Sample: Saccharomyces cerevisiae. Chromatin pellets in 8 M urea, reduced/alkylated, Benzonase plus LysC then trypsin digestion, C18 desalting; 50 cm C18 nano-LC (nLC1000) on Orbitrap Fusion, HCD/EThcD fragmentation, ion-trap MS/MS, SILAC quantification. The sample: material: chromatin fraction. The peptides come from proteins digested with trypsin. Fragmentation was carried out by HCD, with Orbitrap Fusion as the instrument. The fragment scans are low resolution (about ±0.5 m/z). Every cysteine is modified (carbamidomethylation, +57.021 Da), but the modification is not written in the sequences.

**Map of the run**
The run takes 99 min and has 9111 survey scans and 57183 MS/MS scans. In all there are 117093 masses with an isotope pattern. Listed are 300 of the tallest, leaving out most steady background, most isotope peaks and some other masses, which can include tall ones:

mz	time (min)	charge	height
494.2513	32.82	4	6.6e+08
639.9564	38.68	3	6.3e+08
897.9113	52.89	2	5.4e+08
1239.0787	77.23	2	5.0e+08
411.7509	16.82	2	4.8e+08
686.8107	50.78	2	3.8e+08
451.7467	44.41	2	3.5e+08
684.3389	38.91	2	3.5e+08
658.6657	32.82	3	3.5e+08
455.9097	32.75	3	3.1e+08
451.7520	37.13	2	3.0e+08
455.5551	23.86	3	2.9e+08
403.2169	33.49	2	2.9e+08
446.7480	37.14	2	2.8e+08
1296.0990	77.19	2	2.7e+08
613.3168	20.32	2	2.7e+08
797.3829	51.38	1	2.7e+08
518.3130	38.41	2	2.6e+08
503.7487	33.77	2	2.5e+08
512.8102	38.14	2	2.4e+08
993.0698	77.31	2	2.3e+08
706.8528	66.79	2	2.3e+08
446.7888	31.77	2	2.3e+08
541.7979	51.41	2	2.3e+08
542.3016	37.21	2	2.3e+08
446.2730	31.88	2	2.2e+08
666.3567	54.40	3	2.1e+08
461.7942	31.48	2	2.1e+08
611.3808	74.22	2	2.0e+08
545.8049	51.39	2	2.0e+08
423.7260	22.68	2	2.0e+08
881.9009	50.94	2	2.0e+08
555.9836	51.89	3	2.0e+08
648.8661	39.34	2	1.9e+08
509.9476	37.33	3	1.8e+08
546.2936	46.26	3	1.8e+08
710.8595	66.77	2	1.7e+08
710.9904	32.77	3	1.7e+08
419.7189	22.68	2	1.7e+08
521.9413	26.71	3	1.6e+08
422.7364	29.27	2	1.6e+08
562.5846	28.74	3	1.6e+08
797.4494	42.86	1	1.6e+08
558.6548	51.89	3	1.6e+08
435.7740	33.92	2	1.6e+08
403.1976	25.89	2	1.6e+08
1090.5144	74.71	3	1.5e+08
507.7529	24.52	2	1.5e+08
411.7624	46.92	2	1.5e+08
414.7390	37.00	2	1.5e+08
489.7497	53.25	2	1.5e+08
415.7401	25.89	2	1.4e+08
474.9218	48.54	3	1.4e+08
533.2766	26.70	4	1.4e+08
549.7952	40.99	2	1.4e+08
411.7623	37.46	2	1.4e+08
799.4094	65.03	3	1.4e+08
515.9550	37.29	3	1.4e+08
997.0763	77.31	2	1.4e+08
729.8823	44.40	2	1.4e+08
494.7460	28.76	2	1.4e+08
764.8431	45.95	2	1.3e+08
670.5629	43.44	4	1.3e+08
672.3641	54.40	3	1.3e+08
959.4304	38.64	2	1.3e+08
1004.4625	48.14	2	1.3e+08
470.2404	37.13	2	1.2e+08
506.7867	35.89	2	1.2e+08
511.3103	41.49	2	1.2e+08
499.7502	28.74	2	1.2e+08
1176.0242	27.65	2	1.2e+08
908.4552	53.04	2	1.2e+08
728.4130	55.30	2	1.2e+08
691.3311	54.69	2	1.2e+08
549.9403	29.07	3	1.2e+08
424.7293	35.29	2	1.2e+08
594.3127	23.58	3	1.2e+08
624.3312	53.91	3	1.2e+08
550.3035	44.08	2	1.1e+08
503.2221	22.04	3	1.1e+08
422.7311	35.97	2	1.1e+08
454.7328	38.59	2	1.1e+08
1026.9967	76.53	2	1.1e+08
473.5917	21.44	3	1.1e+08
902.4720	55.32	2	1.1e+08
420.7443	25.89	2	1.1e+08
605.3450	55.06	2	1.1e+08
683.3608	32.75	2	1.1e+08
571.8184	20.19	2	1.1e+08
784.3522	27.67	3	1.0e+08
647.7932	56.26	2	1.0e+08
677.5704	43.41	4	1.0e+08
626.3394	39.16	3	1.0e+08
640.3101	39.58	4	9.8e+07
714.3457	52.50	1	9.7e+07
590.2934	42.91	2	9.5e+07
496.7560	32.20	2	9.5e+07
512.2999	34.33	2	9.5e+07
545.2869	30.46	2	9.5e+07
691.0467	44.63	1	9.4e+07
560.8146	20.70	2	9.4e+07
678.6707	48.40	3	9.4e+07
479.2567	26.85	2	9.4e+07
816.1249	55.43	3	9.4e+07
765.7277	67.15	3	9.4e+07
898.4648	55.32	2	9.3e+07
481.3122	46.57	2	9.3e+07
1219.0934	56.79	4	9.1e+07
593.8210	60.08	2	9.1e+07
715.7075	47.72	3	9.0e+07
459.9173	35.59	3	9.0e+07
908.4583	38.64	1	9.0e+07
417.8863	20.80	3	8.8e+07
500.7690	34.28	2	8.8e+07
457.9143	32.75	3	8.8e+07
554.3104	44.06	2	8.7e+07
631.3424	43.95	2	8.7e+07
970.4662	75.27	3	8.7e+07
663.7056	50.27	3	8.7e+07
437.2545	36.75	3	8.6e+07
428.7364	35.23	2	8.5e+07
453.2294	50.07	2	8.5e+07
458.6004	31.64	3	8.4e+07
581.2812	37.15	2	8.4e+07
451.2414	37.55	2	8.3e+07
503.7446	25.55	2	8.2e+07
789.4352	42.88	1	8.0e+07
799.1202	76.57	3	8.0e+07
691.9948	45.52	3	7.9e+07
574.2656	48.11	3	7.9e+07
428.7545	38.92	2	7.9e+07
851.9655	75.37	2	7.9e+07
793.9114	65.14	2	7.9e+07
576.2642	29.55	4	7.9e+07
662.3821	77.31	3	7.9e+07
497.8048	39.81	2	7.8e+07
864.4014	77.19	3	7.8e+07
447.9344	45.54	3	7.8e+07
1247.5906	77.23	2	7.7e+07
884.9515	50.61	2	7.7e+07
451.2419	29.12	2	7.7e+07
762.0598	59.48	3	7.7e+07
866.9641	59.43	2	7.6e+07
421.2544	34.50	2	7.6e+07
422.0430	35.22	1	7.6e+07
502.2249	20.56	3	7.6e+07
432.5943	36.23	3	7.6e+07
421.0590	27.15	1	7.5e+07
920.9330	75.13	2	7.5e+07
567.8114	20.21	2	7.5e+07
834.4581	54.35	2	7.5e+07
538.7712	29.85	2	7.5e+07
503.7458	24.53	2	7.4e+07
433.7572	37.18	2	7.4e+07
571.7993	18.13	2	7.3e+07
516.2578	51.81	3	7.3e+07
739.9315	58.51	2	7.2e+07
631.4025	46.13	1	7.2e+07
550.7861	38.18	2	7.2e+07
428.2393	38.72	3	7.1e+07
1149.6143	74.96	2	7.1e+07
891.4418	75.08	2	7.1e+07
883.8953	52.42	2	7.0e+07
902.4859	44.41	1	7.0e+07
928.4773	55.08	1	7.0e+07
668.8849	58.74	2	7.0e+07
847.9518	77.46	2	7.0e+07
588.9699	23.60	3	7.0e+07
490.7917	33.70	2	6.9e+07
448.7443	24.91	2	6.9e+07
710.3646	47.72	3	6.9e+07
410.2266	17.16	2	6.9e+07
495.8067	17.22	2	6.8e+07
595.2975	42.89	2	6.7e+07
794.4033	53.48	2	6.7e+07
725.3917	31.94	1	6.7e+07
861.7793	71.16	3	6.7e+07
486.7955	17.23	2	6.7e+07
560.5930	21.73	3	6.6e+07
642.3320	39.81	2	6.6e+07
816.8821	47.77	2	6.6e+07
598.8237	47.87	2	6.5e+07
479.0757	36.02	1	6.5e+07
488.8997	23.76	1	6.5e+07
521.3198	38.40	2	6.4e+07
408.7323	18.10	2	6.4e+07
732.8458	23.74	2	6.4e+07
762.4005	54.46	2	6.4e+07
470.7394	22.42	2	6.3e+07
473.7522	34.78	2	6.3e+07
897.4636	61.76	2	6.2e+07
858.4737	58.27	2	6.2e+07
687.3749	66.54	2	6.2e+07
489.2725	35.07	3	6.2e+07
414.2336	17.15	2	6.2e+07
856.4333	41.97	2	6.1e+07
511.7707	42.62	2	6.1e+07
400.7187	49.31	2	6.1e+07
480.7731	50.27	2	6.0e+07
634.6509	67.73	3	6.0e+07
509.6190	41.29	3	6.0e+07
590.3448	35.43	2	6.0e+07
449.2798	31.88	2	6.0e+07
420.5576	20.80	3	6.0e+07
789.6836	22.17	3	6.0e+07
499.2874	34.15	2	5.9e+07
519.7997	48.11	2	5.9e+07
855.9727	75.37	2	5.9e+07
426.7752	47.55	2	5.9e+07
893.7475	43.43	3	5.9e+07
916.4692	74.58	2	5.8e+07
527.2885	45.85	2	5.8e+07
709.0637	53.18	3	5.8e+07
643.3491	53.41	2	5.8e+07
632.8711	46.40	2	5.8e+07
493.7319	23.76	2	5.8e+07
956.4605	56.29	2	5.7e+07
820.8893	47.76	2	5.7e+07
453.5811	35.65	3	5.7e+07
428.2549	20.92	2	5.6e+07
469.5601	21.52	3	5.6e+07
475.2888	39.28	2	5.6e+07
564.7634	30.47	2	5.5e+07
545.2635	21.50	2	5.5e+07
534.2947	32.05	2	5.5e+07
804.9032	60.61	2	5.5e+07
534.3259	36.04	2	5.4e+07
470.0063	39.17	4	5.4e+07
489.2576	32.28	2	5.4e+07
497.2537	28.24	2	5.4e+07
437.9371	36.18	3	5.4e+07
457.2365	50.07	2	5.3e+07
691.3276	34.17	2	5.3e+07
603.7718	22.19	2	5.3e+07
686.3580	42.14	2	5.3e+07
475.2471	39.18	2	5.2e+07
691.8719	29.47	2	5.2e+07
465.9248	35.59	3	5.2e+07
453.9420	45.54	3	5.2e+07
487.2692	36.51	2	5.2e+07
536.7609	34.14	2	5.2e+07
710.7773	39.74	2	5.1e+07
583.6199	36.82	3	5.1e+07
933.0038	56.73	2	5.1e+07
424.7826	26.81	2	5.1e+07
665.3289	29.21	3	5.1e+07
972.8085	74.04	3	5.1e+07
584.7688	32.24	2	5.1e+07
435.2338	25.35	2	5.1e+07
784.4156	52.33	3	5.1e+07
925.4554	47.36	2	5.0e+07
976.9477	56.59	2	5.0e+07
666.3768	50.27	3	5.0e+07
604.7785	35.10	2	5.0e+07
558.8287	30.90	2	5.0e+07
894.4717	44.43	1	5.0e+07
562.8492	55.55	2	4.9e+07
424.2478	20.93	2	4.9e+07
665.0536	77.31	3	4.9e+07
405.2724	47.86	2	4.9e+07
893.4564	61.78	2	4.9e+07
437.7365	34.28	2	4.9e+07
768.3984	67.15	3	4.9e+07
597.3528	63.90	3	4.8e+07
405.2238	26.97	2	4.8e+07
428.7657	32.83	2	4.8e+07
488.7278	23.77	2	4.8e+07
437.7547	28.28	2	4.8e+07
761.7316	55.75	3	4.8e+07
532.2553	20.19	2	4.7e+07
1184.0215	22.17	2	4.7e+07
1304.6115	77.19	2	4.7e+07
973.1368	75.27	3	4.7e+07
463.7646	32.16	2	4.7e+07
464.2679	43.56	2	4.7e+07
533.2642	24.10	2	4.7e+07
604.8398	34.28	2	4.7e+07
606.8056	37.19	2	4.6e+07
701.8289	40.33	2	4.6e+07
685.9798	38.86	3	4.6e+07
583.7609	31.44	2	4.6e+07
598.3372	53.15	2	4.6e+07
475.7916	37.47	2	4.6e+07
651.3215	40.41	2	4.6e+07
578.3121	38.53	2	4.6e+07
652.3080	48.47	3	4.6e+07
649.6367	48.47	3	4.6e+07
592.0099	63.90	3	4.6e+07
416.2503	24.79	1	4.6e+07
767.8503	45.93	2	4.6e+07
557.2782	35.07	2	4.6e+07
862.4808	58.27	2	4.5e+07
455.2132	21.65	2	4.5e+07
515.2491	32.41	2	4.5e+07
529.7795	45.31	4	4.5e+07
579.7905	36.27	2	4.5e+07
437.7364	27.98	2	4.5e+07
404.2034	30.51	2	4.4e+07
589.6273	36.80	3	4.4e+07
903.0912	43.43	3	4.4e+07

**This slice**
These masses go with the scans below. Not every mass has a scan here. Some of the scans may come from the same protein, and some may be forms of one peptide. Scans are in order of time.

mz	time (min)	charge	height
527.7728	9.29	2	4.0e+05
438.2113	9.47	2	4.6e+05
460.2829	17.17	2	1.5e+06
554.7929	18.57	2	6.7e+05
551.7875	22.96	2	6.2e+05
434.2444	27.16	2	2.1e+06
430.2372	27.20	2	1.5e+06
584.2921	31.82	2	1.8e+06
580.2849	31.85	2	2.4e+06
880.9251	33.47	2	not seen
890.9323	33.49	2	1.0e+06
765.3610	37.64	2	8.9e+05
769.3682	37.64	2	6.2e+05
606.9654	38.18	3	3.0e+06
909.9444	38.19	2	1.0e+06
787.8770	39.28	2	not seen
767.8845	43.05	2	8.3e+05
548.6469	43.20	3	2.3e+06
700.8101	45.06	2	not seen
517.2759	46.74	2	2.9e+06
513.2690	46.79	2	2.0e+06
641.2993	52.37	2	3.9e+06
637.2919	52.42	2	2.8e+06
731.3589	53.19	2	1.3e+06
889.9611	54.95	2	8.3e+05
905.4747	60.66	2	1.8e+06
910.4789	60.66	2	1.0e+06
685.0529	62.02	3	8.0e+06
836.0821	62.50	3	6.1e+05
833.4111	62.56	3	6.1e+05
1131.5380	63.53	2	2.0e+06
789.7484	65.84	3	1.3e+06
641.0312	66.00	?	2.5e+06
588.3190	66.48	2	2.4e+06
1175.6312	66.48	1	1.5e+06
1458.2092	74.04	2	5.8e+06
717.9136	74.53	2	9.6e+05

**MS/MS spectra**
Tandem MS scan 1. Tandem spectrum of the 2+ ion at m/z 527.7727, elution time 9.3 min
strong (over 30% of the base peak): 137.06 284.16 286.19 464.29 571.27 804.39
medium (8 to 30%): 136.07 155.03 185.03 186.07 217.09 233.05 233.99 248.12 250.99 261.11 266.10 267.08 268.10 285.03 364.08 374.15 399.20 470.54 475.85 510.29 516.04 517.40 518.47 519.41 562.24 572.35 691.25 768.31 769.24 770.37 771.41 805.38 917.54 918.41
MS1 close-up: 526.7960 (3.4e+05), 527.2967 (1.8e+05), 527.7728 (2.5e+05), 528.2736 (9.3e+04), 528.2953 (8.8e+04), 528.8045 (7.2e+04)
Matched peaks: 155.03 (y1 +K(+8)), 284.16 (y2 +E), 399.20 (y3 +D), 562.24 (y4 +Y), 691.25 (y5 +E), 804.39 (y6 +L), 250.99 (b2 +NK(+8)), 364.08 (b3 +L), 137.06 (y1-H2O), 266.10 (y2-H2O), 233.05 (b2-H2O), 136.07 (immonium Y), 805.38 (y6 isotope)
First choice: NK(+8)LEYDEK(+8) (99%)
Protein: Protein SOF1 (SOF1, P33750)

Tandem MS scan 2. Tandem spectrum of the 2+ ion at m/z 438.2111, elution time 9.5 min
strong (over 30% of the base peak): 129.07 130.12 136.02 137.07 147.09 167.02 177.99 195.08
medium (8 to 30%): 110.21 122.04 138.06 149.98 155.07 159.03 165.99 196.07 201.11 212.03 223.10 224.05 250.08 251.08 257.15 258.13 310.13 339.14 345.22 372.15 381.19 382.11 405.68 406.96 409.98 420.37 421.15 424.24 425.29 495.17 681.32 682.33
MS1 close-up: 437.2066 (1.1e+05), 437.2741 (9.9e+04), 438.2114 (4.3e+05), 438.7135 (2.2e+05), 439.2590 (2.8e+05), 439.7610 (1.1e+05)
Matched peaks: 147.09 (y1 +K), 310.13 (y2 +Y), 424.24 (y3 +N), 495.17 (y4 +A), 681.32 (y5 +W), 195.08 (b2 +GH), 381.19 (b3 +W), 129.07 (y1-H2O), 167.02 (a2), 136.02 (immonium Y), 159.03 (immonium W)
First choice: GHWANYK (99%)
Protein: Threonine--tRNA ligase, cytoplasmic (THS1, P04801)

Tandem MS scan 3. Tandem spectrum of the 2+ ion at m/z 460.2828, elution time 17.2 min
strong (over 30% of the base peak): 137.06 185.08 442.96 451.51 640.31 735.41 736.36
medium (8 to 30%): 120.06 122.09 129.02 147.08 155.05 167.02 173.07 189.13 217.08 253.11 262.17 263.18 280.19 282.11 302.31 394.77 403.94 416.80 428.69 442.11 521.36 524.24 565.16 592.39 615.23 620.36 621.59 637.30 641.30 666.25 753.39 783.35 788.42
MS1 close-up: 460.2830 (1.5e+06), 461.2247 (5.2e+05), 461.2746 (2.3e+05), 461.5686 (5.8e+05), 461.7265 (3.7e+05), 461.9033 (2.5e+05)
Matched peaks: 185.08 (y1 +R(+10)), 640.31 (y6), 403.94 (y7^2+ +R(+10)), 280.19 (b2 +LR(+10)), 521.36 (b5 +GAL), 620.36 (b6 +V), 735.41 (b7 +D), 167.02 (y1-H2O), 282.11 (y2-H2O), 788.42 (y7-H2O), 262.17 (b2-H2O), 263.18 (b2-NH3), 592.39 (a6), 451.51 (precursor-H2O^2+), 641.30 (y6 isotope)
First choice: LR(+10)GALVDR(+10) (99%)
Protein: Small ribosomal subunit protein uS2B (RPS0B, P46654) (or a close relative)

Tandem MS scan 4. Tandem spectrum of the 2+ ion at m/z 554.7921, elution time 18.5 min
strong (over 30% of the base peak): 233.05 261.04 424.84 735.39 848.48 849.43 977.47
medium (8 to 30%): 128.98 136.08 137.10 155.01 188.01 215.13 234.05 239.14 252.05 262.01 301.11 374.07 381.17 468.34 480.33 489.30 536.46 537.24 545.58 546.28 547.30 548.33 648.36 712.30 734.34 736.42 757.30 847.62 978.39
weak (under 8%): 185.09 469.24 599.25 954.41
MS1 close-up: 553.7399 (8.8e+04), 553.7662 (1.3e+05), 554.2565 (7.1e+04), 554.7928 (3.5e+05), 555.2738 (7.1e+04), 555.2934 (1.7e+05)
Matched peaks: 155.01 (y1 +K(+8)), 381.17 (y3 +PE), 547.30 (y4 +R(+10)), 648.36 (y5 +T), 735.39 (y6 +S), 848.48 (y7 +L), 424.84 (y7^2+), 977.47 (y8 +E), 489.30 (y8^2+), 261.04 (b2 +ME), 374.07 (b3 +L), 954.41 (b8), 137.10 (y1-H2O), 480.33 (y8-H2O^2+), 233.05 (a2), 545.58 (precursor-H2O^2+), 736.42 (y6 isotope), 849.43 (y7 isotope), 978.39 (y8 isotope)
First choice: MELSTR(+10)PEK(+8) (99%)
Protein: Threonine--tRNA ligase, cytoplasmic (THS1, P04801)

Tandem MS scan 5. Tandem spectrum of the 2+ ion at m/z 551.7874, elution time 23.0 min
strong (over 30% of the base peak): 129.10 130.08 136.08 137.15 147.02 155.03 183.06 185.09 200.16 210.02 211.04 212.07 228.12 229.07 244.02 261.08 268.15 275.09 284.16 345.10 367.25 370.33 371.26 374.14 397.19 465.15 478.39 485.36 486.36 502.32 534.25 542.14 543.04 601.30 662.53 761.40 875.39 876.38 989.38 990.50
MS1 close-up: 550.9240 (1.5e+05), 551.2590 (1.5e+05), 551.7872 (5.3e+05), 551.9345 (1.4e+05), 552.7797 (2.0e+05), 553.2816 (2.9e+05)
Matched peaks: 147.02 (y1 +K), 261.08 (y2 +N), 374.14 (y3 +L), 502.32 (y4 +Q), 601.30 (y5 +V), 761.40 (y6 +C), 875.39 (y7 +N), 989.38 (y8 +N), 228.12 (b2 +IN), 129.10 (y1-H2O), 200.16 (a2), 543.04 (precursor-H2O^2+), 876.38 (y7 isotope), 990.50 (y8 isotope)
First choice: INNCVQLNK (99%)
Protein: U3 small nucleolar RNA-associated protein 5 (UTP5, Q04177)

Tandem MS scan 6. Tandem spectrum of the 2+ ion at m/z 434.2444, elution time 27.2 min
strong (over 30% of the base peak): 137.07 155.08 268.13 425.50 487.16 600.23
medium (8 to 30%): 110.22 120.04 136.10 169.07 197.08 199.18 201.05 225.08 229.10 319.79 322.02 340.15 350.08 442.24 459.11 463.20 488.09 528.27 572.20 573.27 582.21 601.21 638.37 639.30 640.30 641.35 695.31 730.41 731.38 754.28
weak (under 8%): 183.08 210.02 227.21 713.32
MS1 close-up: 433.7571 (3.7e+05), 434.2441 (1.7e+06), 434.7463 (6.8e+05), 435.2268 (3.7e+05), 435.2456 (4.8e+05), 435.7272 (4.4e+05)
Matched peaks: 155.08 (y1 +K(+8)), 268.13 (y2 +L), 528.27 (y4 +FL), 730.41 (y6 +SD), 225.08 (b2 +HS), 340.15 (b3 +D), 487.16 (b4 +F), 600.23 (b5 +L), 137.07 (y1-H2O), 582.21 (b5-H2O), 695.31 (b6-H2O), 197.08 (a2), 322.02 (b3-H2O or y5^2+), 425.50 (precursor-H2O^2+), 120.04 (immonium F), 488.09 (b4 isotope), 601.21 (b5 isotope), 731.38 (y6 isotope)
First choice: HSDFLLK(+8) (99%)
Protein: Protein ERP4 (ERP4, Q12450)

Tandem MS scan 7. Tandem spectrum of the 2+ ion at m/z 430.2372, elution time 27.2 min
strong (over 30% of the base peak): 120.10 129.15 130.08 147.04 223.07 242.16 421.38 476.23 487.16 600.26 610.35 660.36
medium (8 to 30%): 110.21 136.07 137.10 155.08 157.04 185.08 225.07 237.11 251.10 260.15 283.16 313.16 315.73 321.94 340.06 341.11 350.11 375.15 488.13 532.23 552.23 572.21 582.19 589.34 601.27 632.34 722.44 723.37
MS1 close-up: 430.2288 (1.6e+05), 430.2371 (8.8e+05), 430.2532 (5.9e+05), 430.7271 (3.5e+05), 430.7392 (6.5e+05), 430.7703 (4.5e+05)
Against scan 6, the neutral mass is about 8.01 Da lighter. Shared peaks include that scan's b2, b3, b4 and b5. Shifted by that mass: that scan's y1 to 147.04, y2 to 260.15, y6 to 722.44.
Matched peaks: 147.04 (y1 +K), 260.15 (y2 +L), 722.44 (y6), 225.07 (b2 +HS), 340.06 (b3 +D), 487.16 (b4 +F), 600.26 (b5 +L), 129.15 (y1-H2O), 242.16 (y2-H2O), 582.19 (b5-H2O), 572.21 (a5), 421.38 (precursor-H2O^2+), 120.10 (immonium F), 488.13 (b4 isotope), 601.27 (b5 isotope)
First choice: HSDFLLK (99%)
Protein: Protein ERP4 (ERP4, Q12450)

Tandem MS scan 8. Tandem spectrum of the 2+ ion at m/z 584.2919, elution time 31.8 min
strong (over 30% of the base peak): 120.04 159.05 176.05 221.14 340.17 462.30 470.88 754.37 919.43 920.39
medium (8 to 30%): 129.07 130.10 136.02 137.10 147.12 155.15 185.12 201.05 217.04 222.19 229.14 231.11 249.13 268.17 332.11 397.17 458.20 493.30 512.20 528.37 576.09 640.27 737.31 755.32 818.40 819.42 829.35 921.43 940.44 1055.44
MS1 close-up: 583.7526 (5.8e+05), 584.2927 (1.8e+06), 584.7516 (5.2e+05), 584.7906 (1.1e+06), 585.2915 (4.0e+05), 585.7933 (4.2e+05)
Matched peaks: 155.15 (y1 +K(+8)), 268.17 (y2 +I), 397.17 (y3 +E), 818.40 (y7), 919.43 (y8 +T), 249.13 (b2 +FT), 137.10 (y1-H2O), 231.11 (b2-H2O), 332.11 (b3-H2O), 754.37 (b7-NH3), 221.14 (a2), 576.09 (precursor-NH3^2+), 136.02 (immonium Y), 755.32 (b7-NH3 isotope), 819.42 (y7 isotope), 920.39 (y8 isotope)
First choice: FTTGNSYEIK(+8) (99%)
Protein: U3 small nucleolar RNA-associated protein 5 (UTP5, Q04177)

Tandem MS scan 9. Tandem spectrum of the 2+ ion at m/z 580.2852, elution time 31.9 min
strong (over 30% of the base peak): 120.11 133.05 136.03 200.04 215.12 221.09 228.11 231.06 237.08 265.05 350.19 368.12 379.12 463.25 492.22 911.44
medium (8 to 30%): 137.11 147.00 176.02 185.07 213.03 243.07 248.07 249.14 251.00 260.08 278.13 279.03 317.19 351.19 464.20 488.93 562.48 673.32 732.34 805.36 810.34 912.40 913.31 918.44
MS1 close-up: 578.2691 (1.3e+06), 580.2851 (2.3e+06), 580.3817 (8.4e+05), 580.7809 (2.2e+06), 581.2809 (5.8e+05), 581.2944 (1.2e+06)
Compared with scan 8, the neutral mass is about 8.01 Da lighter. The peaks in common include scan 8's b2. Moved by the same mass: that scan's y1 to 147.00, y2 to 260.08, y7 to 810.34, y8 to 911.44.
Matched peaks: 147.00 (y1 +K), 260.08 (y2 +I), 810.34 (y7), 911.44 (y8 +T), 249.14 (b2 +FT), 350.19 (b3 +T), 231.06 (b2-H2O), 221.09 (a2), 136.03 (immonium Y), 912.40 (y8 isotope)
First choice: FTTGNSYEIK (90%)
Protein: U3 small nucleolar RNA-associated protein 5 (UTP5, Q04177)

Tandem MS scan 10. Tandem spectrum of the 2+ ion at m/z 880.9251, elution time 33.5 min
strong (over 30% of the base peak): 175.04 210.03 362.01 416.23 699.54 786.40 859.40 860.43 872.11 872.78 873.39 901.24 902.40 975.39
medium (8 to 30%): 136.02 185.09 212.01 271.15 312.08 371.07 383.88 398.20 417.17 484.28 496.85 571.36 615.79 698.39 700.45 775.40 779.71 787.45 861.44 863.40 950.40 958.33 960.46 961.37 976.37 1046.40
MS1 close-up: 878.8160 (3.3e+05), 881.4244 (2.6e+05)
Matched peaks: 175.04 (y1 +R), 416.23 (y3 +QL), 786.40 (y7), 901.24 (y8 +D), 860.43 (b8), 975.39 (b9 +D), 1046.40 (b10 +A), 615.79 (b12^2+ +LA), 271.15 (y2-NH3), 398.20 (y3-H2O), 698.39 (y6-NH3), 958.33 (b9-NH3), 872.11 (precursor-H2O^2+), 417.17 (y3 isotope), 787.45 (y7 isotope), 861.44 (b8 isotope), 976.37 (b9 isotope)
First choice: RGATTEEDDALADQLR (90%)
Protein: Anthranilate synthase component 1 (TRP2, P00899)

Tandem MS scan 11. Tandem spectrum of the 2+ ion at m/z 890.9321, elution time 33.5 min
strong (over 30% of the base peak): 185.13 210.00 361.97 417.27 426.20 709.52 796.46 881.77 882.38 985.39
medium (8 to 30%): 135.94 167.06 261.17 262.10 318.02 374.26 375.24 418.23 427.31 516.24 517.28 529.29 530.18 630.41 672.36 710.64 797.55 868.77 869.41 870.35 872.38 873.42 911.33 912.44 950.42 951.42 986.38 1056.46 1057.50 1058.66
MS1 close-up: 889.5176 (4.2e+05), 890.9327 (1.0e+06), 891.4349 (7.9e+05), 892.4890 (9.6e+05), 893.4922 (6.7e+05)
Matched peaks: 185.13 (y1 +R(+10)), 426.20 (y3 +QL), 796.46 (y7), 911.33 (y8 +D), 870.35 (b8), 985.39 (b9 +D), 1056.46 (b10 +A), 167.06 (y1-H2O), 882.38 (precursor-H2O^2+), 427.31 (y3 isotope), 797.55 (y7 isotope), 986.38 (b9 isotope)
First choice: R(+10)GATTEEDDALADQLR(+10) (80%)
Protein: Anthranilate synthase component 1 (TRP2, P00899), if the peptide is right

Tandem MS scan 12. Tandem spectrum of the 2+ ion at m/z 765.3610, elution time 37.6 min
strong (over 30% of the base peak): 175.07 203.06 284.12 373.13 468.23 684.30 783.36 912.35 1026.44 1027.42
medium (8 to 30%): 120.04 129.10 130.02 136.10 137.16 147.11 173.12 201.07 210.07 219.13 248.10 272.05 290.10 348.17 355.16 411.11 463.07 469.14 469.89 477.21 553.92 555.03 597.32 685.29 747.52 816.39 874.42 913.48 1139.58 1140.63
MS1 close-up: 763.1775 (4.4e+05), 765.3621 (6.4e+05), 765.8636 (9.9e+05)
Matched peaks: 147.11 (y1 +K), 248.10 (y2 +T), 411.11 (y3 +Y), 468.23 (y4 +G), 597.32 (y5 +E), 684.30 (y6 +S), 783.36 (y7 +V), 912.35 (y8 +E), 1026.44 (y9 +N), 1139.58 (y10 +L), 203.06 (b2 +MA), 290.10 (b3 +S), 129.10 (y1-H2O), 130.02 (y1-NH3), 272.05 (b3-H2O), 373.13 (b4-H2O), 175.07 (a2), 136.10 (immonium Y), 469.14 (y4 isotope), 685.29 (y6 isotope), 913.48 (y8 isotope), 1027.42 (y9 isotope), 1140.63 (y10 isotope)
First choice: MASTLNEVSEGYTK (99%)
Protein: Putative methyltransferase YGR283C (YGR283C, P53336)

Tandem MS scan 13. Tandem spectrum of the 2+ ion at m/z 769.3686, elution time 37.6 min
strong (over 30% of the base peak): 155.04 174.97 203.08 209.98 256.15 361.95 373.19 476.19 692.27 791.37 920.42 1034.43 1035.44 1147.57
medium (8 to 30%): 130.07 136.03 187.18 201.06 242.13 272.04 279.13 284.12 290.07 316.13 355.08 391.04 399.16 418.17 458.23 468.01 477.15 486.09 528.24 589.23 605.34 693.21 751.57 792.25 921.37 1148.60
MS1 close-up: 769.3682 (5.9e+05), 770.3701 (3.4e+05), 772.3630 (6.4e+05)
Compared with scan 12, the neutral mass is about 8.02 Da heavier. The peaks in common include scan 12's b2 and b3. Moved by the same mass: that scan's y1 to 155.04, y2 to 256.15, y4 to 476.19, y5 to 605.34, y6 to 692.27.
Matched peaks: 155.04 (y1 +K(+8)), 256.15 (y2 +T), 476.19 (y4 +GY), 605.34 (y5 +E), 692.27 (y6 +S), 791.37 (y7 +V), 920.42 (y8 +E), 1034.43 (y9 +N), 1147.57 (y10 +L), 203.08 (b2 +MA), 290.07 (b3 +S), 391.04 (b4 +T), 458.23 (y4-H2O), 272.04 (b3-H2O), 373.19 (b4-H2O), 486.09 (b5-H2O), 174.97 (a2), 136.03 (immonium Y), 693.21 (y6 isotope), 792.25 (y7 isotope), 921.37 (y8 isotope), 1035.44 (y9 isotope), 1148.60 (y10 isotope)
First choice: MASTLNEVSEGYTK(+8) (99%)
Protein: Putative methyltransferase YGR283C (YGR283C, P53336)

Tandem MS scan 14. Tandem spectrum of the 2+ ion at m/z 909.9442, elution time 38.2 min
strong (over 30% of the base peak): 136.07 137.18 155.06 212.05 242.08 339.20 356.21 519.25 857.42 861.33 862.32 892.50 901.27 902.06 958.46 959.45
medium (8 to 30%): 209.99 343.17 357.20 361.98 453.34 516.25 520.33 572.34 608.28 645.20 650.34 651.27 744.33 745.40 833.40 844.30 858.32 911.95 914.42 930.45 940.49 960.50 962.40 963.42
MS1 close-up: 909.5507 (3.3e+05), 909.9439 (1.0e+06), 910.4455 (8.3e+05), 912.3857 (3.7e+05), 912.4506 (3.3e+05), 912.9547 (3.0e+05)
Matched peaks: 155.06 (y1 +K(+8)), 242.08 (y2 +S), 356.21 (y3 +N), 519.25 (y4 +Y), 650.34 (y5 +M), 861.33 (y7 +PN), 962.40 (y8 +T), 516.25 (b4), 645.20 (b5 +E), 744.33 (b6 +V), 857.42 (b7 +I), 958.46 (b8 +T), 137.18 (y1-H2O), 844.30 (y7-NH3), 940.49 (b8-H2O), 930.45 (a8), 901.27 (precursor-H2O^2+), 136.07 (immonium Y), 357.20 (y3 isotope), 520.33 (y4 isotope), 858.32 (b7 isotope), 862.32 (y7 isotope), 959.45 (b8 isotope)
First choice: R(+10)GYEEVITPNMYNSK(+8) (99%)
Protein: Threonine--tRNA ligase, cytoplasmic (THS1, P04801)

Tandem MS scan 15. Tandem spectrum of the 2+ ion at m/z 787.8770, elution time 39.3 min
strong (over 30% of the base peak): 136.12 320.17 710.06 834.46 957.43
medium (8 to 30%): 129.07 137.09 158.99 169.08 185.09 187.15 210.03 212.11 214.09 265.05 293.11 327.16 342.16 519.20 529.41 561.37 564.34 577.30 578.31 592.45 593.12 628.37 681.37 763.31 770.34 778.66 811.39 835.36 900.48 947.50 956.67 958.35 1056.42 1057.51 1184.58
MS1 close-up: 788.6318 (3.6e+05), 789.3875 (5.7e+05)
Matched peaks: 212.11 (y2 +GK(+8)), 327.16 (y3 +D), 577.30 (y5 +SY), 763.31 (y6 +W), 900.48 (y7 +H), 957.43 (y8 +G), 1056.42 (y9 +V), 564.34 (y10^2+ +A), 1184.58 (y11 +G), 628.37 (y12^2+ +A), 710.06 (y13^2+ +Y), 320.17 (b3 +GVY), 519.20 (b6 +AGA), 129.07 (a2), 778.66 (precursor-H2O^2+), 136.12 (immonium Y), 158.99 (immonium W), 958.35 (y8 isotope), 1057.51 (y9 isotope)
First choice: GVYAGAVGHWSYDGK(+8) (99%)
Protein: Anthranilate synthase component 1 (TRP2, P00899)

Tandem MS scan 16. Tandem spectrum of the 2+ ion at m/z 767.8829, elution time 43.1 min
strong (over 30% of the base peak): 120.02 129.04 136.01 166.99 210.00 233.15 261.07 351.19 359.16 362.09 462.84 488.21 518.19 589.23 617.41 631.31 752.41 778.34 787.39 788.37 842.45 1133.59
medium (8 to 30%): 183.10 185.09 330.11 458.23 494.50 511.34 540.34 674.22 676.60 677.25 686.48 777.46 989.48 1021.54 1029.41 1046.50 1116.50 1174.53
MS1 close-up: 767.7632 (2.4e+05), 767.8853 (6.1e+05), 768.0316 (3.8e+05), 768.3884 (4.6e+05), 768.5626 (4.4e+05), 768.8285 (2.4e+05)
Matched peaks: 359.16 (y3 +IVK), 488.21 (y4 +E), 617.41 (y5 +E), 1046.50 (y9), 1133.59 (y10 +S), 129.04 (y1-H2O), 1116.50 (y10-NH3), 1029.41 (b10-H2O or y9-NH3)
First choice: GSQESTNTLEEIVK (90%)
Protein: Oxysterol-binding protein homolog 1 (SWH1, P35845)

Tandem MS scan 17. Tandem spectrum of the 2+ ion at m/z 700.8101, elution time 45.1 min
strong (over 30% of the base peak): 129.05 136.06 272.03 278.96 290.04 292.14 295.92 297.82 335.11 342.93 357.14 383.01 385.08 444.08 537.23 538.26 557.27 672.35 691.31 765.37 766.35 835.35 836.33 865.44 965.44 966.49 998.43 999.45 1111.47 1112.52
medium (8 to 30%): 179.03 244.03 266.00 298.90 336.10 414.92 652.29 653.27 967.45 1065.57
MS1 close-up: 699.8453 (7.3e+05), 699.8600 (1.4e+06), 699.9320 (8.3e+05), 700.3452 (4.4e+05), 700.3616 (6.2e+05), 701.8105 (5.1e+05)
Matched peaks: 357.14 (y3 +SDK(+8)), 444.08 (y4 +S), 557.27 (y5 +L), 672.35 (y6 +D), 835.35 (y7 +Y), 998.43 (y8 +Y), 1111.47 (y9 +L), 290.04 (b2 +EC), 272.03 (b2-H2O), 385.08 (b3-H2O), 136.06 (immonium Y), 836.33 (y7 isotope), 999.45 (y8 isotope), 1112.52 (y9 isotope)
First choice: ECLYYDLSSDK(+8) (99%)
Protein: Protein ERP4 (ERP4, Q12450)

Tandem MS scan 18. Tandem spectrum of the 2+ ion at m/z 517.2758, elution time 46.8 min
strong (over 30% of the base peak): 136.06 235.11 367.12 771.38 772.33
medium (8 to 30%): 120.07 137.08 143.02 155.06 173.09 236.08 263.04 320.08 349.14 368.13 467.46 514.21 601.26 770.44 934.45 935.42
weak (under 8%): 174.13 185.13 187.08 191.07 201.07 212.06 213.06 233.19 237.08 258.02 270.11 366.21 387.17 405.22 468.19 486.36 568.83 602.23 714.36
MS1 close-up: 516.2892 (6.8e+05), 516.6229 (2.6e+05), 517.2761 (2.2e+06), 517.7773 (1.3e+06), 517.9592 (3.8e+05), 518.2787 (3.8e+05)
Matched peaks: 155.06 (y1 +K(+8)), 270.11 (y2 +D), 367.12 (y3 +P), 514.21 (y4 +F), 601.26 (y5 +S), 714.36 (y6 +I), 771.38 (y7 +G), 934.45 (y8 +Y), 468.19 (y8^2+), 263.04 (b2 +VY), 320.08 (b3 +G), 349.14 (y3-H2O), 235.11 (a2), 405.22 (a4), 120.07 (immonium F), 136.06 (immonium Y), 368.13 (y3 isotope), 602.23 (y5 isotope), 772.33 (y7 isotope), 935.42 (y8 isotope)
First choice: VYGISFPDK(+8) (99%)
Protein: Threonine--tRNA ligase, cytoplasmic (THS1, P04801)

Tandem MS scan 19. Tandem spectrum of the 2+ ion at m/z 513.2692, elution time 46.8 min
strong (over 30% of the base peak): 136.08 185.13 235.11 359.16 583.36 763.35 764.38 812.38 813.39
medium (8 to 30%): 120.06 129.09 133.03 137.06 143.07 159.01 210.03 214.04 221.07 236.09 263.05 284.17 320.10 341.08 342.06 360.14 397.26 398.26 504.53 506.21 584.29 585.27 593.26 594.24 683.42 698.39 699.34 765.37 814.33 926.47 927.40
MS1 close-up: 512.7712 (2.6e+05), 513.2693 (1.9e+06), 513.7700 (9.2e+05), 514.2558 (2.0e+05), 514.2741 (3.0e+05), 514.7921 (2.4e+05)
Against scan 18, the neutral mass is about 8.01 Da lighter. The peaks in common include scan 18's b2 and b3. Shifted by that mass: scan 18's y3 to 359.16, y4 to 506.21, y5 to 593.26, y7 to 763.35, y8 to 926.47.
Matched peaks: 359.16 (y3 +PDK), 506.21 (y4 +F), 593.26 (y5 +S), 763.35 (y7 +GI), 926.47 (y8 +Y), 263.05 (b2 +VY), 320.10 (b3 +G), 129.09 (y1-H2O), 341.08 (y3-H2O), 342.06 (y3-NH3), 235.11 (a2), 504.53 (precursor-H2O^2+), 120.06 (immonium F), 136.08 (immonium Y), 360.14 (y3 isotope), 594.24 (y5 isotope), 927.40 (y8 isotope)
First choice: VYGISFPDK (99%)
Protein: Threonine--tRNA ligase, cytoplasmic (THS1, P04801)

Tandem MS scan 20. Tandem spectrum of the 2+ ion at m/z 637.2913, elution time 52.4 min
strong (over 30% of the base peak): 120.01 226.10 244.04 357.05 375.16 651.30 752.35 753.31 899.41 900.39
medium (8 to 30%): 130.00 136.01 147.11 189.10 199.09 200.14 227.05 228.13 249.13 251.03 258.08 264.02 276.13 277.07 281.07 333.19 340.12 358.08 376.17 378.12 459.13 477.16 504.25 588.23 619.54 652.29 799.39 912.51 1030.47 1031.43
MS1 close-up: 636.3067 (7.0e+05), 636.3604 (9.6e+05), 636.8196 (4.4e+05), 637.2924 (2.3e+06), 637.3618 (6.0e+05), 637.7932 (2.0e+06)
Matched peaks: 147.11 (y1 +K), 276.13 (y2 +E), 504.25 (y4 +EV), 651.30 (y5 +F), 752.35 (y6 +T), 899.41 (y7 +F), 1030.47 (y8 +M), 244.04 (b2 +EN), 258.08 (y2-H2O), 226.10 (b2-H2O), 357.05 (b3-H2O), 375.16 (y3 or b3), 120.01 (immonium F), 652.29 (y5 isotope), 753.31 (y6 isotope), 900.39 (y7 isotope), 1031.43 (y8 isotope)
First choice: ENMFTFEVEK (99%)
Protein: Threonine--tRNA ligase, cytoplasmic (THS1, P04801)

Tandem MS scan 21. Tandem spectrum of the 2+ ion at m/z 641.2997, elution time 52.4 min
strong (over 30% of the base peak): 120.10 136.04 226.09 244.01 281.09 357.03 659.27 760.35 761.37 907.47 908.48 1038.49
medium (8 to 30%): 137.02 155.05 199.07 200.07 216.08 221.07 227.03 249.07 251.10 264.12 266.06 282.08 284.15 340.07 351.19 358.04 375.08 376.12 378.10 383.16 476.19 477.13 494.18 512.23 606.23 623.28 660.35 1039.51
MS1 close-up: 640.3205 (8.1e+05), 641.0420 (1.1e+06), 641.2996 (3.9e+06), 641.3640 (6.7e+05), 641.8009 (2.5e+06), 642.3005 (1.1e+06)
Compared with scan 20, the neutral mass is about 8.02 Da heavier. The peaks in common include that scan's b2. Shifted by that mass: that scan's y1 to 155.05, y2 to 284.15, y4 to 512.23, y5 to 659.27, y6 to 760.35.
Matched peaks: 155.05 (y1 +K(+8)), 284.15 (y2 +E), 383.16 (y3 +V), 512.23 (y4 +E), 659.27 (y5 +F), 760.35 (y6 +T), 907.47 (y7 +F), 1038.49 (y8 +M), 244.01 (b2 +EN), 375.08 (b3 +M), 623.28 (b5 +FT), 266.06 (y2-H2O), 226.09 (b2-H2O), 357.03 (b3-H2O), 606.23 (b5-NH3), 216.08 (a2), 494.18 (a4 or y4-H2O), 120.10 (immonium F), 660.35 (y5 isotope), 761.37 (y6 isotope), 908.48 (y7 isotope), 1039.51 (y8 isotope)
First choice: ENMFTFEVEK(+8) (99%)
Protein: Threonine--tRNA ligase, cytoplasmic (THS1, P04801)

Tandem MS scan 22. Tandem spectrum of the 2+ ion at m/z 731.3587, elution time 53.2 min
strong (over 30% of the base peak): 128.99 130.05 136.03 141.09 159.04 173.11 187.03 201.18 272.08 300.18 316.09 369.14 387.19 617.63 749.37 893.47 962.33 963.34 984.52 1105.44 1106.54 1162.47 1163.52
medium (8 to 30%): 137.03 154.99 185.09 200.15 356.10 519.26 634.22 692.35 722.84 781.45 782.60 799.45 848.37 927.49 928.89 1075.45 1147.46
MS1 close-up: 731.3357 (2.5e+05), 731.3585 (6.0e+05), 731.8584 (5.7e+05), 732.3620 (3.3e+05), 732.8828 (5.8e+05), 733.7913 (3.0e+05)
Matched peaks: 154.99 (y1 +K(+8)), 356.10 (y3 +SN), 519.26 (y4 +Y), 634.22 (y5 +D), 749.37 (y6 +D), 848.37 (y7 +V), 962.33 (y8 +N), 1075.45 (y9 +I), 1162.47 (y10 +S), 300.18 (b2 +LW), 387.19 (b3 +S), 369.14 (b3-H2O), 272.08 (a2), 136.03 (immonium Y), 159.04 (immonium W), 963.34 (y8 isotope), 1163.52 (y10 isotope)
First choice: LWSINVDDYSNK(+8) (99%)
Protein: Protein SOF1 (SOF1, P33750)

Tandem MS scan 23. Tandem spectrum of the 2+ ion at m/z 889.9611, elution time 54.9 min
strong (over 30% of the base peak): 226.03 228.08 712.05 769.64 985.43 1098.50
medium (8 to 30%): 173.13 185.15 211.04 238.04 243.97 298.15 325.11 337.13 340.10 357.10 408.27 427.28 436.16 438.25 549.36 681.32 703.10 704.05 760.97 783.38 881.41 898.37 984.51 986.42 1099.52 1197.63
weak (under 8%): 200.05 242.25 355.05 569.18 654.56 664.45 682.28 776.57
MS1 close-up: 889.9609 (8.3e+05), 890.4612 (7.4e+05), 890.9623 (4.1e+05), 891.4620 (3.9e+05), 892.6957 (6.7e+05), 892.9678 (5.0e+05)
Matched peaks: 185.15 (y1 +R(+10)), 298.15 (y2 +L), 427.28 (y3 +E), 783.38 (y6 +NLE), 898.37 (y7 +D), 985.43 (y8 +S), 1098.50 (y9 +L), 1197.63 (y10 +V), 712.05 (y12^2+ +PQ), 228.08 (b2 +IN), 357.10 (b3 +E), 681.32 (b6 +PQV), 654.56 (y11-H2O^2+), 211.04 (b2-NH3), 340.10 (b3-NH3), 436.16 (b4-H2O), 664.45 (b6-NH3), 200.05 (a2), 986.42 (y8 isotope), 1099.52 (y9 isotope)
First choice: INEPQVLSDNLEELR(+10) (99%)
Protein: Lysophosphatidic acid:oleoyl-CoA acyltransferase 1 (LOA1, Q06508)

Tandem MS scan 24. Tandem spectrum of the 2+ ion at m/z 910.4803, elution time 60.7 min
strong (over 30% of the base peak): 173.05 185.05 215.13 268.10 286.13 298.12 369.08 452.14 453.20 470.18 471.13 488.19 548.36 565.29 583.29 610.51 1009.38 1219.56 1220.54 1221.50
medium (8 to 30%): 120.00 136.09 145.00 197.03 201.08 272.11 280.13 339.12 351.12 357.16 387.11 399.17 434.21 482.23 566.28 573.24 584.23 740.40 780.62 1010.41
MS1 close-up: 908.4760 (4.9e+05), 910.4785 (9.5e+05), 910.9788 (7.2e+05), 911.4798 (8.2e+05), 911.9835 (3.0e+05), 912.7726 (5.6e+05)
Matched peaks: 185.05 (y1 +R(+10)), 272.11 (y2 +S), 548.36 (y4 +YL), 1009.38 (y8), 1219.56 (y10 +PI), 610.51 (y10^2+), 173.05 (b2 +TA), 286.13 (b3 +I), 387.11 (b4 +T), 488.19 (b5 +T), 268.10 (b3-H2O), 369.08 (b4-H2O), 470.18 (b5-H2O), 583.29 (b6-H2O), 145.00 (a2), 573.24 (a6), 136.09 (immonium Y), 471.13 (b5-H2O isotope), 584.23 (b6-H2O isotope), 1010.41 (y8 isotope), 1220.54 (y10 isotope)
First choice: TAITTLPISNMEYLSR(+10) (99%)
Protein: Lysophosphatidic acid:oleoyl-CoA acyltransferase 1 (LOA1, Q06508)

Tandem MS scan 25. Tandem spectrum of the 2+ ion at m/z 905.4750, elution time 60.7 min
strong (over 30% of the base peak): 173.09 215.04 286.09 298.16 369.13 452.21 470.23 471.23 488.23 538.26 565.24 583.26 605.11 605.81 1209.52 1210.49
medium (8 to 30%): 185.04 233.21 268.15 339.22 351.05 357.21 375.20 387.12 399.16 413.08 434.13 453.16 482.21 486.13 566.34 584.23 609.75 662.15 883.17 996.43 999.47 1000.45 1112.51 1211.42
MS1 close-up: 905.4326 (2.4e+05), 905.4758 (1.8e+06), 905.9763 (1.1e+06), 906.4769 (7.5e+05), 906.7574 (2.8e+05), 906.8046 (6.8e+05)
Against scan 24, this peptide measures about 10.01 Da lighter. The peaks in common include that scan's b2, b3, b4 and b5. Moved by the same mass, divided by the ion's charge: that scan's y4 to 538.26, y8 to 999.47, y10 to 1209.52, y10^2+ to 605.11.
Matched peaks: 375.20 (y3 +LSR), 538.26 (y4 +Y), 999.47 (y8), 1112.51 (y9 +I), 1209.52 (y10 +P), 605.11 (y10^2+), 662.15 (y11^2+ +L), 173.09 (b2 +TA), 286.09 (b3 +I), 387.12 (b4 +T), 488.23 (b5 +T), 357.21 (y3-H2O), 268.15 (b3-H2O), 369.13 (b4-H2O), 470.23 (b5-H2O), 583.26 (b6-H2O), 584.23 (b6-H2O isotope), 1210.49 (y10 isotope)
First choice: TAITTLPISNMEYLSR (99%)
Protein: Lysophosphatidic acid:oleoyl-CoA acyltransferase 1 (LOA1, Q06508)

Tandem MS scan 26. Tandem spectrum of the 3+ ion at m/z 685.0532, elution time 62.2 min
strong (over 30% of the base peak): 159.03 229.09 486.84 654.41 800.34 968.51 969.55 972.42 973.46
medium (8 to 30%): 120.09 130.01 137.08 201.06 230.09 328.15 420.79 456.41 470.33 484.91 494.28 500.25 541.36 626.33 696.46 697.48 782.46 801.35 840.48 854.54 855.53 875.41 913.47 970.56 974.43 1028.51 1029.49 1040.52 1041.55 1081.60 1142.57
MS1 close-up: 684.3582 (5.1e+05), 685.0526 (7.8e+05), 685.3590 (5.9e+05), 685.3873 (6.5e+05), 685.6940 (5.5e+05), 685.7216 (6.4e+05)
Matched peaks: no ion series assigned
First choice: unassigned

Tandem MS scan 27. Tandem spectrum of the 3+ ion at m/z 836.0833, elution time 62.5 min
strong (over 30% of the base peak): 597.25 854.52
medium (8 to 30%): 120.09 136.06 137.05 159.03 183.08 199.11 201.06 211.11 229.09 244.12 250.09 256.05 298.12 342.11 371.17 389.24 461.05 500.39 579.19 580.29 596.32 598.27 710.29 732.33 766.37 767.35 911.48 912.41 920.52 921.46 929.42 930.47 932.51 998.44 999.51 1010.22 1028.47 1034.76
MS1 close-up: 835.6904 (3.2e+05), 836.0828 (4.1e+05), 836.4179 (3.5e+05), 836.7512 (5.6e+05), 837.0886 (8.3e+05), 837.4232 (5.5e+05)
Matched peaks: 256.05 (y2 +TK(+8)), 371.17 (y3 +D), 597.25 (y5 +PE), 710.29 (y6 +L), 920.52 (y8 +PL), 580.29 (b5), 766.37 (b6 +W), 929.42 (b7 +Y), 1028.47 (b8 +V), 911.48 (b7-H2O), 579.19 (b9^2+ or y5-H2O), 136.06 (immonium Y), 159.03 (immonium W), 598.27 (y5 isotope), 767.35 (b6 isotope), 912.41 (b7-H2O isotope), 921.46 (y8 isotope)
First choice: HDLTLWYVENNSNPLLPEDTK(+8) (99%)
Protein: Dolichyl-phosphate-mannose--protein mannosyltransferase 1 (PMT1, P33775)

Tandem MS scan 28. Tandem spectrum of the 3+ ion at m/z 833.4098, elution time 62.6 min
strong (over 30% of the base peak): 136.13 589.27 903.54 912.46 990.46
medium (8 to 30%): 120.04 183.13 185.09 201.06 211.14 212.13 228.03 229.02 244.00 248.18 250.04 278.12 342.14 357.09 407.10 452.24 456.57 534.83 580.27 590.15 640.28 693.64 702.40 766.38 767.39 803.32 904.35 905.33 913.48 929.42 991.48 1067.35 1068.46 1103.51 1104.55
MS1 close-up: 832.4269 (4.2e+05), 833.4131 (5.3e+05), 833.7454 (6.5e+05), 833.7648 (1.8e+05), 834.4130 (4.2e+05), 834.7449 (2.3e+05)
Compared with scan 27, the neutral mass is about 8.02 Da lighter. Recurring here: scan 27's b5, b6 and b7. Moved by the same mass: that scan's y2 to 248.18, y5 to 589.27, y6 to 702.40, y8 to 912.46.
Matched peaks: 248.18 (y2 +TK), 589.27 (y5 +PED), 702.40 (y6 +L), 912.46 (y8 +PL), 1067.35 (y18^2+), 580.27 (b5), 766.38 (b6 +W), 929.42 (b7 +Y), 693.64 (b11^2+), 136.13 (immonium Y), 590.15 (y5 isotope), 767.39 (b6 isotope), 913.48 (y8 isotope)
First choice: HDLTLWYVENNSNPLLPEDTK (99%)
Protein: Dolichyl-phosphate-mannose--protein mannosyltransferase 1 (PMT1, P33775)

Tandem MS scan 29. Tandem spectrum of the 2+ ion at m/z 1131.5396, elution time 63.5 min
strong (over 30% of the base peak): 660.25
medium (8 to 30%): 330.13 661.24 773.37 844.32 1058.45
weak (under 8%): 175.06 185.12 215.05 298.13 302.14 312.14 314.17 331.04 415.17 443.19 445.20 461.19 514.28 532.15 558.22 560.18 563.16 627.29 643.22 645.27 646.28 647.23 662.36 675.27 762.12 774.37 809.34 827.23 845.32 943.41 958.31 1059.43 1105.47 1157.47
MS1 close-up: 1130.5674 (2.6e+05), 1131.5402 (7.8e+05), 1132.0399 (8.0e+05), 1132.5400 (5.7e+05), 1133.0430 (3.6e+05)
Matched peaks: 175.06 (y1 +R), 563.16 (y4 +CNN), 660.25 (y5 +P), 773.37 (y6 +I), 844.32 (y7 +A), 943.41 (y8 +V), 1058.45 (y9 +D), 1157.47 (y10 +V), 215.05 (b2 +LT), 330.13 (b3 +D), 443.19 (b4 +L), 558.22 (b5 +D), 645.27 (b6 +S), 958.31 (b9 +PSE), 1105.47 (b10 +F), 643.22 (y5-NH3), 312.14 (b3-H2O), 627.29 (b6-H2O), 302.14 (a3), 415.17 (a4), 646.28 (b6 isotope), 661.24 (y5 isotope), 774.37 (y6 isotope), 845.32 (y7 isotope), 1059.43 (y9 isotope)
First choice: LTDLDSPSEFVDVAIPCNNR (99%)
Protein: Small ribosomal subunit protein uS2B (RPS0B, P46654) (or a close relative)

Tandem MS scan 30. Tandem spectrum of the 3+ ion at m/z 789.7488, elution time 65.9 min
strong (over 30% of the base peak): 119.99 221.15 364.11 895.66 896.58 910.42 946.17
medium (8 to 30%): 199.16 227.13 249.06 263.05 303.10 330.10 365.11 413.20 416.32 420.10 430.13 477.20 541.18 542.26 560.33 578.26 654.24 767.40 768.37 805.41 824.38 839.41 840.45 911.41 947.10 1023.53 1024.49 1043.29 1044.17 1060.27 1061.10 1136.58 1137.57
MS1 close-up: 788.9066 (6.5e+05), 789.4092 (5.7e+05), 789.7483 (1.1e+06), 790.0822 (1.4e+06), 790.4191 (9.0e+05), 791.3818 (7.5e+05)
Matched peaks: 303.10 (y3 +GAR), 416.32 (y4 +L), 654.24 (y6 +TH), 768.37 (y7 +N), 839.41 (y8 +A), 420.10 (y8^2+), 910.42 (y9 +A), 1023.53 (y10 +L), 1136.58 (y11 +L), 895.66 (y17^2+), 946.17 (y18^2+ +T), 1060.27 (y20^2+ +DL), 249.06 (b2 +TF), 364.11 (b3 +D), 477.20 (b4 +L), 578.26 (b5 +T), 221.15 (a2), 119.99 (immonium F), 365.11 (b3 isotope), 840.45 (y8 isotope), 911.41 (y9 isotope), 1024.49 (y10 isotope), 1137.57 (y11 isotope)
First choice: TFDLTPEDAQLLLAANTHLGAR (99%)
Protein: Small ribosomal subunit protein uS2B (RPS0B, P46654) (or a close relative)

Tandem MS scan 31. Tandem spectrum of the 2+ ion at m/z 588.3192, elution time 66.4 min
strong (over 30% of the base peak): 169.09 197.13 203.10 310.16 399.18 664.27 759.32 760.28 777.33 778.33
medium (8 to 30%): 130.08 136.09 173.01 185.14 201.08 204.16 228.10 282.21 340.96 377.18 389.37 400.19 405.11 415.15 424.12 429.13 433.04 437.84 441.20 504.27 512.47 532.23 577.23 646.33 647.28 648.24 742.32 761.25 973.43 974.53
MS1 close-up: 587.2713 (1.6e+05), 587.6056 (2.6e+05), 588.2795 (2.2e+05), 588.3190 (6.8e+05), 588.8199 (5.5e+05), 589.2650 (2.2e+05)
Matched peaks: 203.10 (y2 +IA), 399.18 (y4 +PV), 201.08 (b2 +EA), 664.27 (b6), 777.33 (b7 +I), 973.43 (b9 +PV), 185.14 (y2-H2O), 433.04 (b4-H2O), 532.23 (b5-H2O), 646.33 (b6-H2O), 647.28 (b6-NH3), 759.32 (b7-H2O), 173.01 (a2), 136.09 (immonium Y), 400.19 (y4 isotope), 648.24 (b6-NH3 isotope), 778.33 (b7 isotope), 974.53 (b9 isotope)
First choice: EASYVNIPVIA (90%)
Protein: Small ribosomal subunit protein uS2B (RPS0B, P46654) (or a close relative)

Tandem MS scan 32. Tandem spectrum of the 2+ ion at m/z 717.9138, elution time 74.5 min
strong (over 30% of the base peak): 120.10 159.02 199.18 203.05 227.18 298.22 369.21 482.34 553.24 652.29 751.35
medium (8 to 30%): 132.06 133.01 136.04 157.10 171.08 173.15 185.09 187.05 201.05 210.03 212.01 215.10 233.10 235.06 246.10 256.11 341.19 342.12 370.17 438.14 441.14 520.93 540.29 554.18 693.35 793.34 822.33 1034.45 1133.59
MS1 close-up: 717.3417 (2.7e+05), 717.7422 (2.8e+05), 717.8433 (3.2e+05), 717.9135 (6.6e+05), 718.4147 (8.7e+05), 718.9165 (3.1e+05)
Matched peaks: 132.06 (y1 +I), 203.05 (y2 +A), 227.18 (b2 +II), 298.22 (b3 +A), 369.21 (b4 +A), 482.34 (b5 +I), 693.35 (b7 +PN), 1034.45 (b10 +PED), 1133.59 (b11 +V), 185.09 (y2-H2O), 199.18 (a2), 341.19 (a4), 370.17 (b4 isotope)
First choice: IIAAIPNPEDVVAI (99%)
Protein: Small ribosomal subunit protein uS2B (RPS0B, P46654) (or a close relative)

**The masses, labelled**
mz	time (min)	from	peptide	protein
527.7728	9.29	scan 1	NK(+8)LEYDEK(+8)	SOF1
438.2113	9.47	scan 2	GHWANYK	THS1
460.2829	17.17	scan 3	LR(+10)GALVDR(+10)	RPS0B (or a close relative)
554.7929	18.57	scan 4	MELSTR(+10)PEK(+8)	THS1
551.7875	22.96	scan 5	INNCVQLNK	UTP5
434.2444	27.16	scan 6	HSDFLLK(+8)	ERP4
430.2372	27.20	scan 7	HSDFLLK	ERP4
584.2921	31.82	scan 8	FTTGNSYEIK(+8)	UTP5
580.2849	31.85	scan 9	FTTGNSYEIK	UTP5
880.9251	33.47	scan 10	RGATTEEDDALADQLR	TRP2
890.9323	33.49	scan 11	R(+10)GATTEEDDALADQLR(+10) (uncertain)	TRP2, if the peptide is right
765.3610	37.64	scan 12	MASTLNEVSEGYTK	YGR283C
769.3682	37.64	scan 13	MASTLNEVSEGYTK(+8)	YGR283C
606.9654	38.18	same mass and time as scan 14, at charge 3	R(+10)GYEEVITPNMYNSK(+8)	THS1
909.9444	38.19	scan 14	R(+10)GYEEVITPNMYNSK(+8)	THS1
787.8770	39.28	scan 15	GVYAGAVGHWSYDGK(+8)	TRP2
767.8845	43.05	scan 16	GSQESTNTLEEIVK	SWH1
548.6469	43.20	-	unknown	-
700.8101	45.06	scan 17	ECLYYDLSSDK(+8)	ERP4
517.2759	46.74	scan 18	VYGISFPDK(+8)	THS1
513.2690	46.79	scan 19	VYGISFPDK	THS1
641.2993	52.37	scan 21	ENMFTFEVEK(+8)	THS1
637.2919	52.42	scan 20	ENMFTFEVEK	THS1
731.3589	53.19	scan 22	LWSINVDDYSNK(+8)	SOF1
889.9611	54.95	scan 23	INEPQVLSDNLEELR(+10)	LOA1
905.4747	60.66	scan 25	TAITTLPISNMEYLSR	LOA1
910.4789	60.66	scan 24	TAITTLPISNMEYLSR(+10)	LOA1
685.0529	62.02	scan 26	unknown	-
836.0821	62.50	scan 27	HDLTLWYVENNSNPLLPEDTK(+8)	PMT1
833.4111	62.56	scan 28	HDLTLWYVENNSNPLLPEDTK	PMT1
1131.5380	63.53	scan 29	LTDLDSPSEFVDVAIPCNNR	RPS0B (or a close relative)
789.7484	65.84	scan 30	TFDLTPEDAQLLLAANTHLGAR	RPS0B (or a close relative)
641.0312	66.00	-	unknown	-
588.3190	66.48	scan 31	EASYVNIPVIA	RPS0B (or a close relative)
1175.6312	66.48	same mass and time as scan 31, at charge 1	EASYVNIPVIA	RPS0B (or a close relative)
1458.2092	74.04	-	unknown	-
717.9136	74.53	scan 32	IIAAIPNPEDVVAI	RPS0B (or a close relative)

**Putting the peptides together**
- Scans 1 and 22: 2 peptides of Protein SOF1 (SOF1, P33750). These scans cover residues 147-158 and 392-399 of its 489 residues.
- Scans 2, 4, 14, 18, 19, 20 and 21: 5 peptides of Threonine--tRNA ligase, cytoplasmic (THS1, P04801). These scans cover residues 304-312, 374-388, 394-410 and 503-511 of its 734 residues.
- Scans 3, 29, 30, 31 and 32: 5 peptides of Small ribosomal subunit protein uS2B (RPS0B, P46654). These scans cover residues 6-27, 63-76, 135-165 and 184-191 of its 252 residues. Each could also come from a close relative.
- Scans 5, 8 and 9: 2 peptides of U3 small nucleolar RNA-associated protein 5 (UTP5, Q04177). These scans cover residues 99-108 and 142-150 of its 643 residues.
- Scans 6, 7 and 17: 2 peptides of Protein ERP4 (ERP4, Q12450). These scans cover residues 37-47 and 84-90 of its 207 residues.
- Scans 10 and 15: 2 peptides of Anthranilate synthase component 1 (TRP2, P00899). These scans cover residues 320-335 and 429-443 of its 507 residues. Scan 11 may belong here too.
- Scans 23, 24 and 25: 2 peptides of Lysophosphatidic acid:oleoyl-CoA acyltransferase 1 (LOA1, Q06508). These scans cover residues 222-237 and 249-263 of its 300 residues.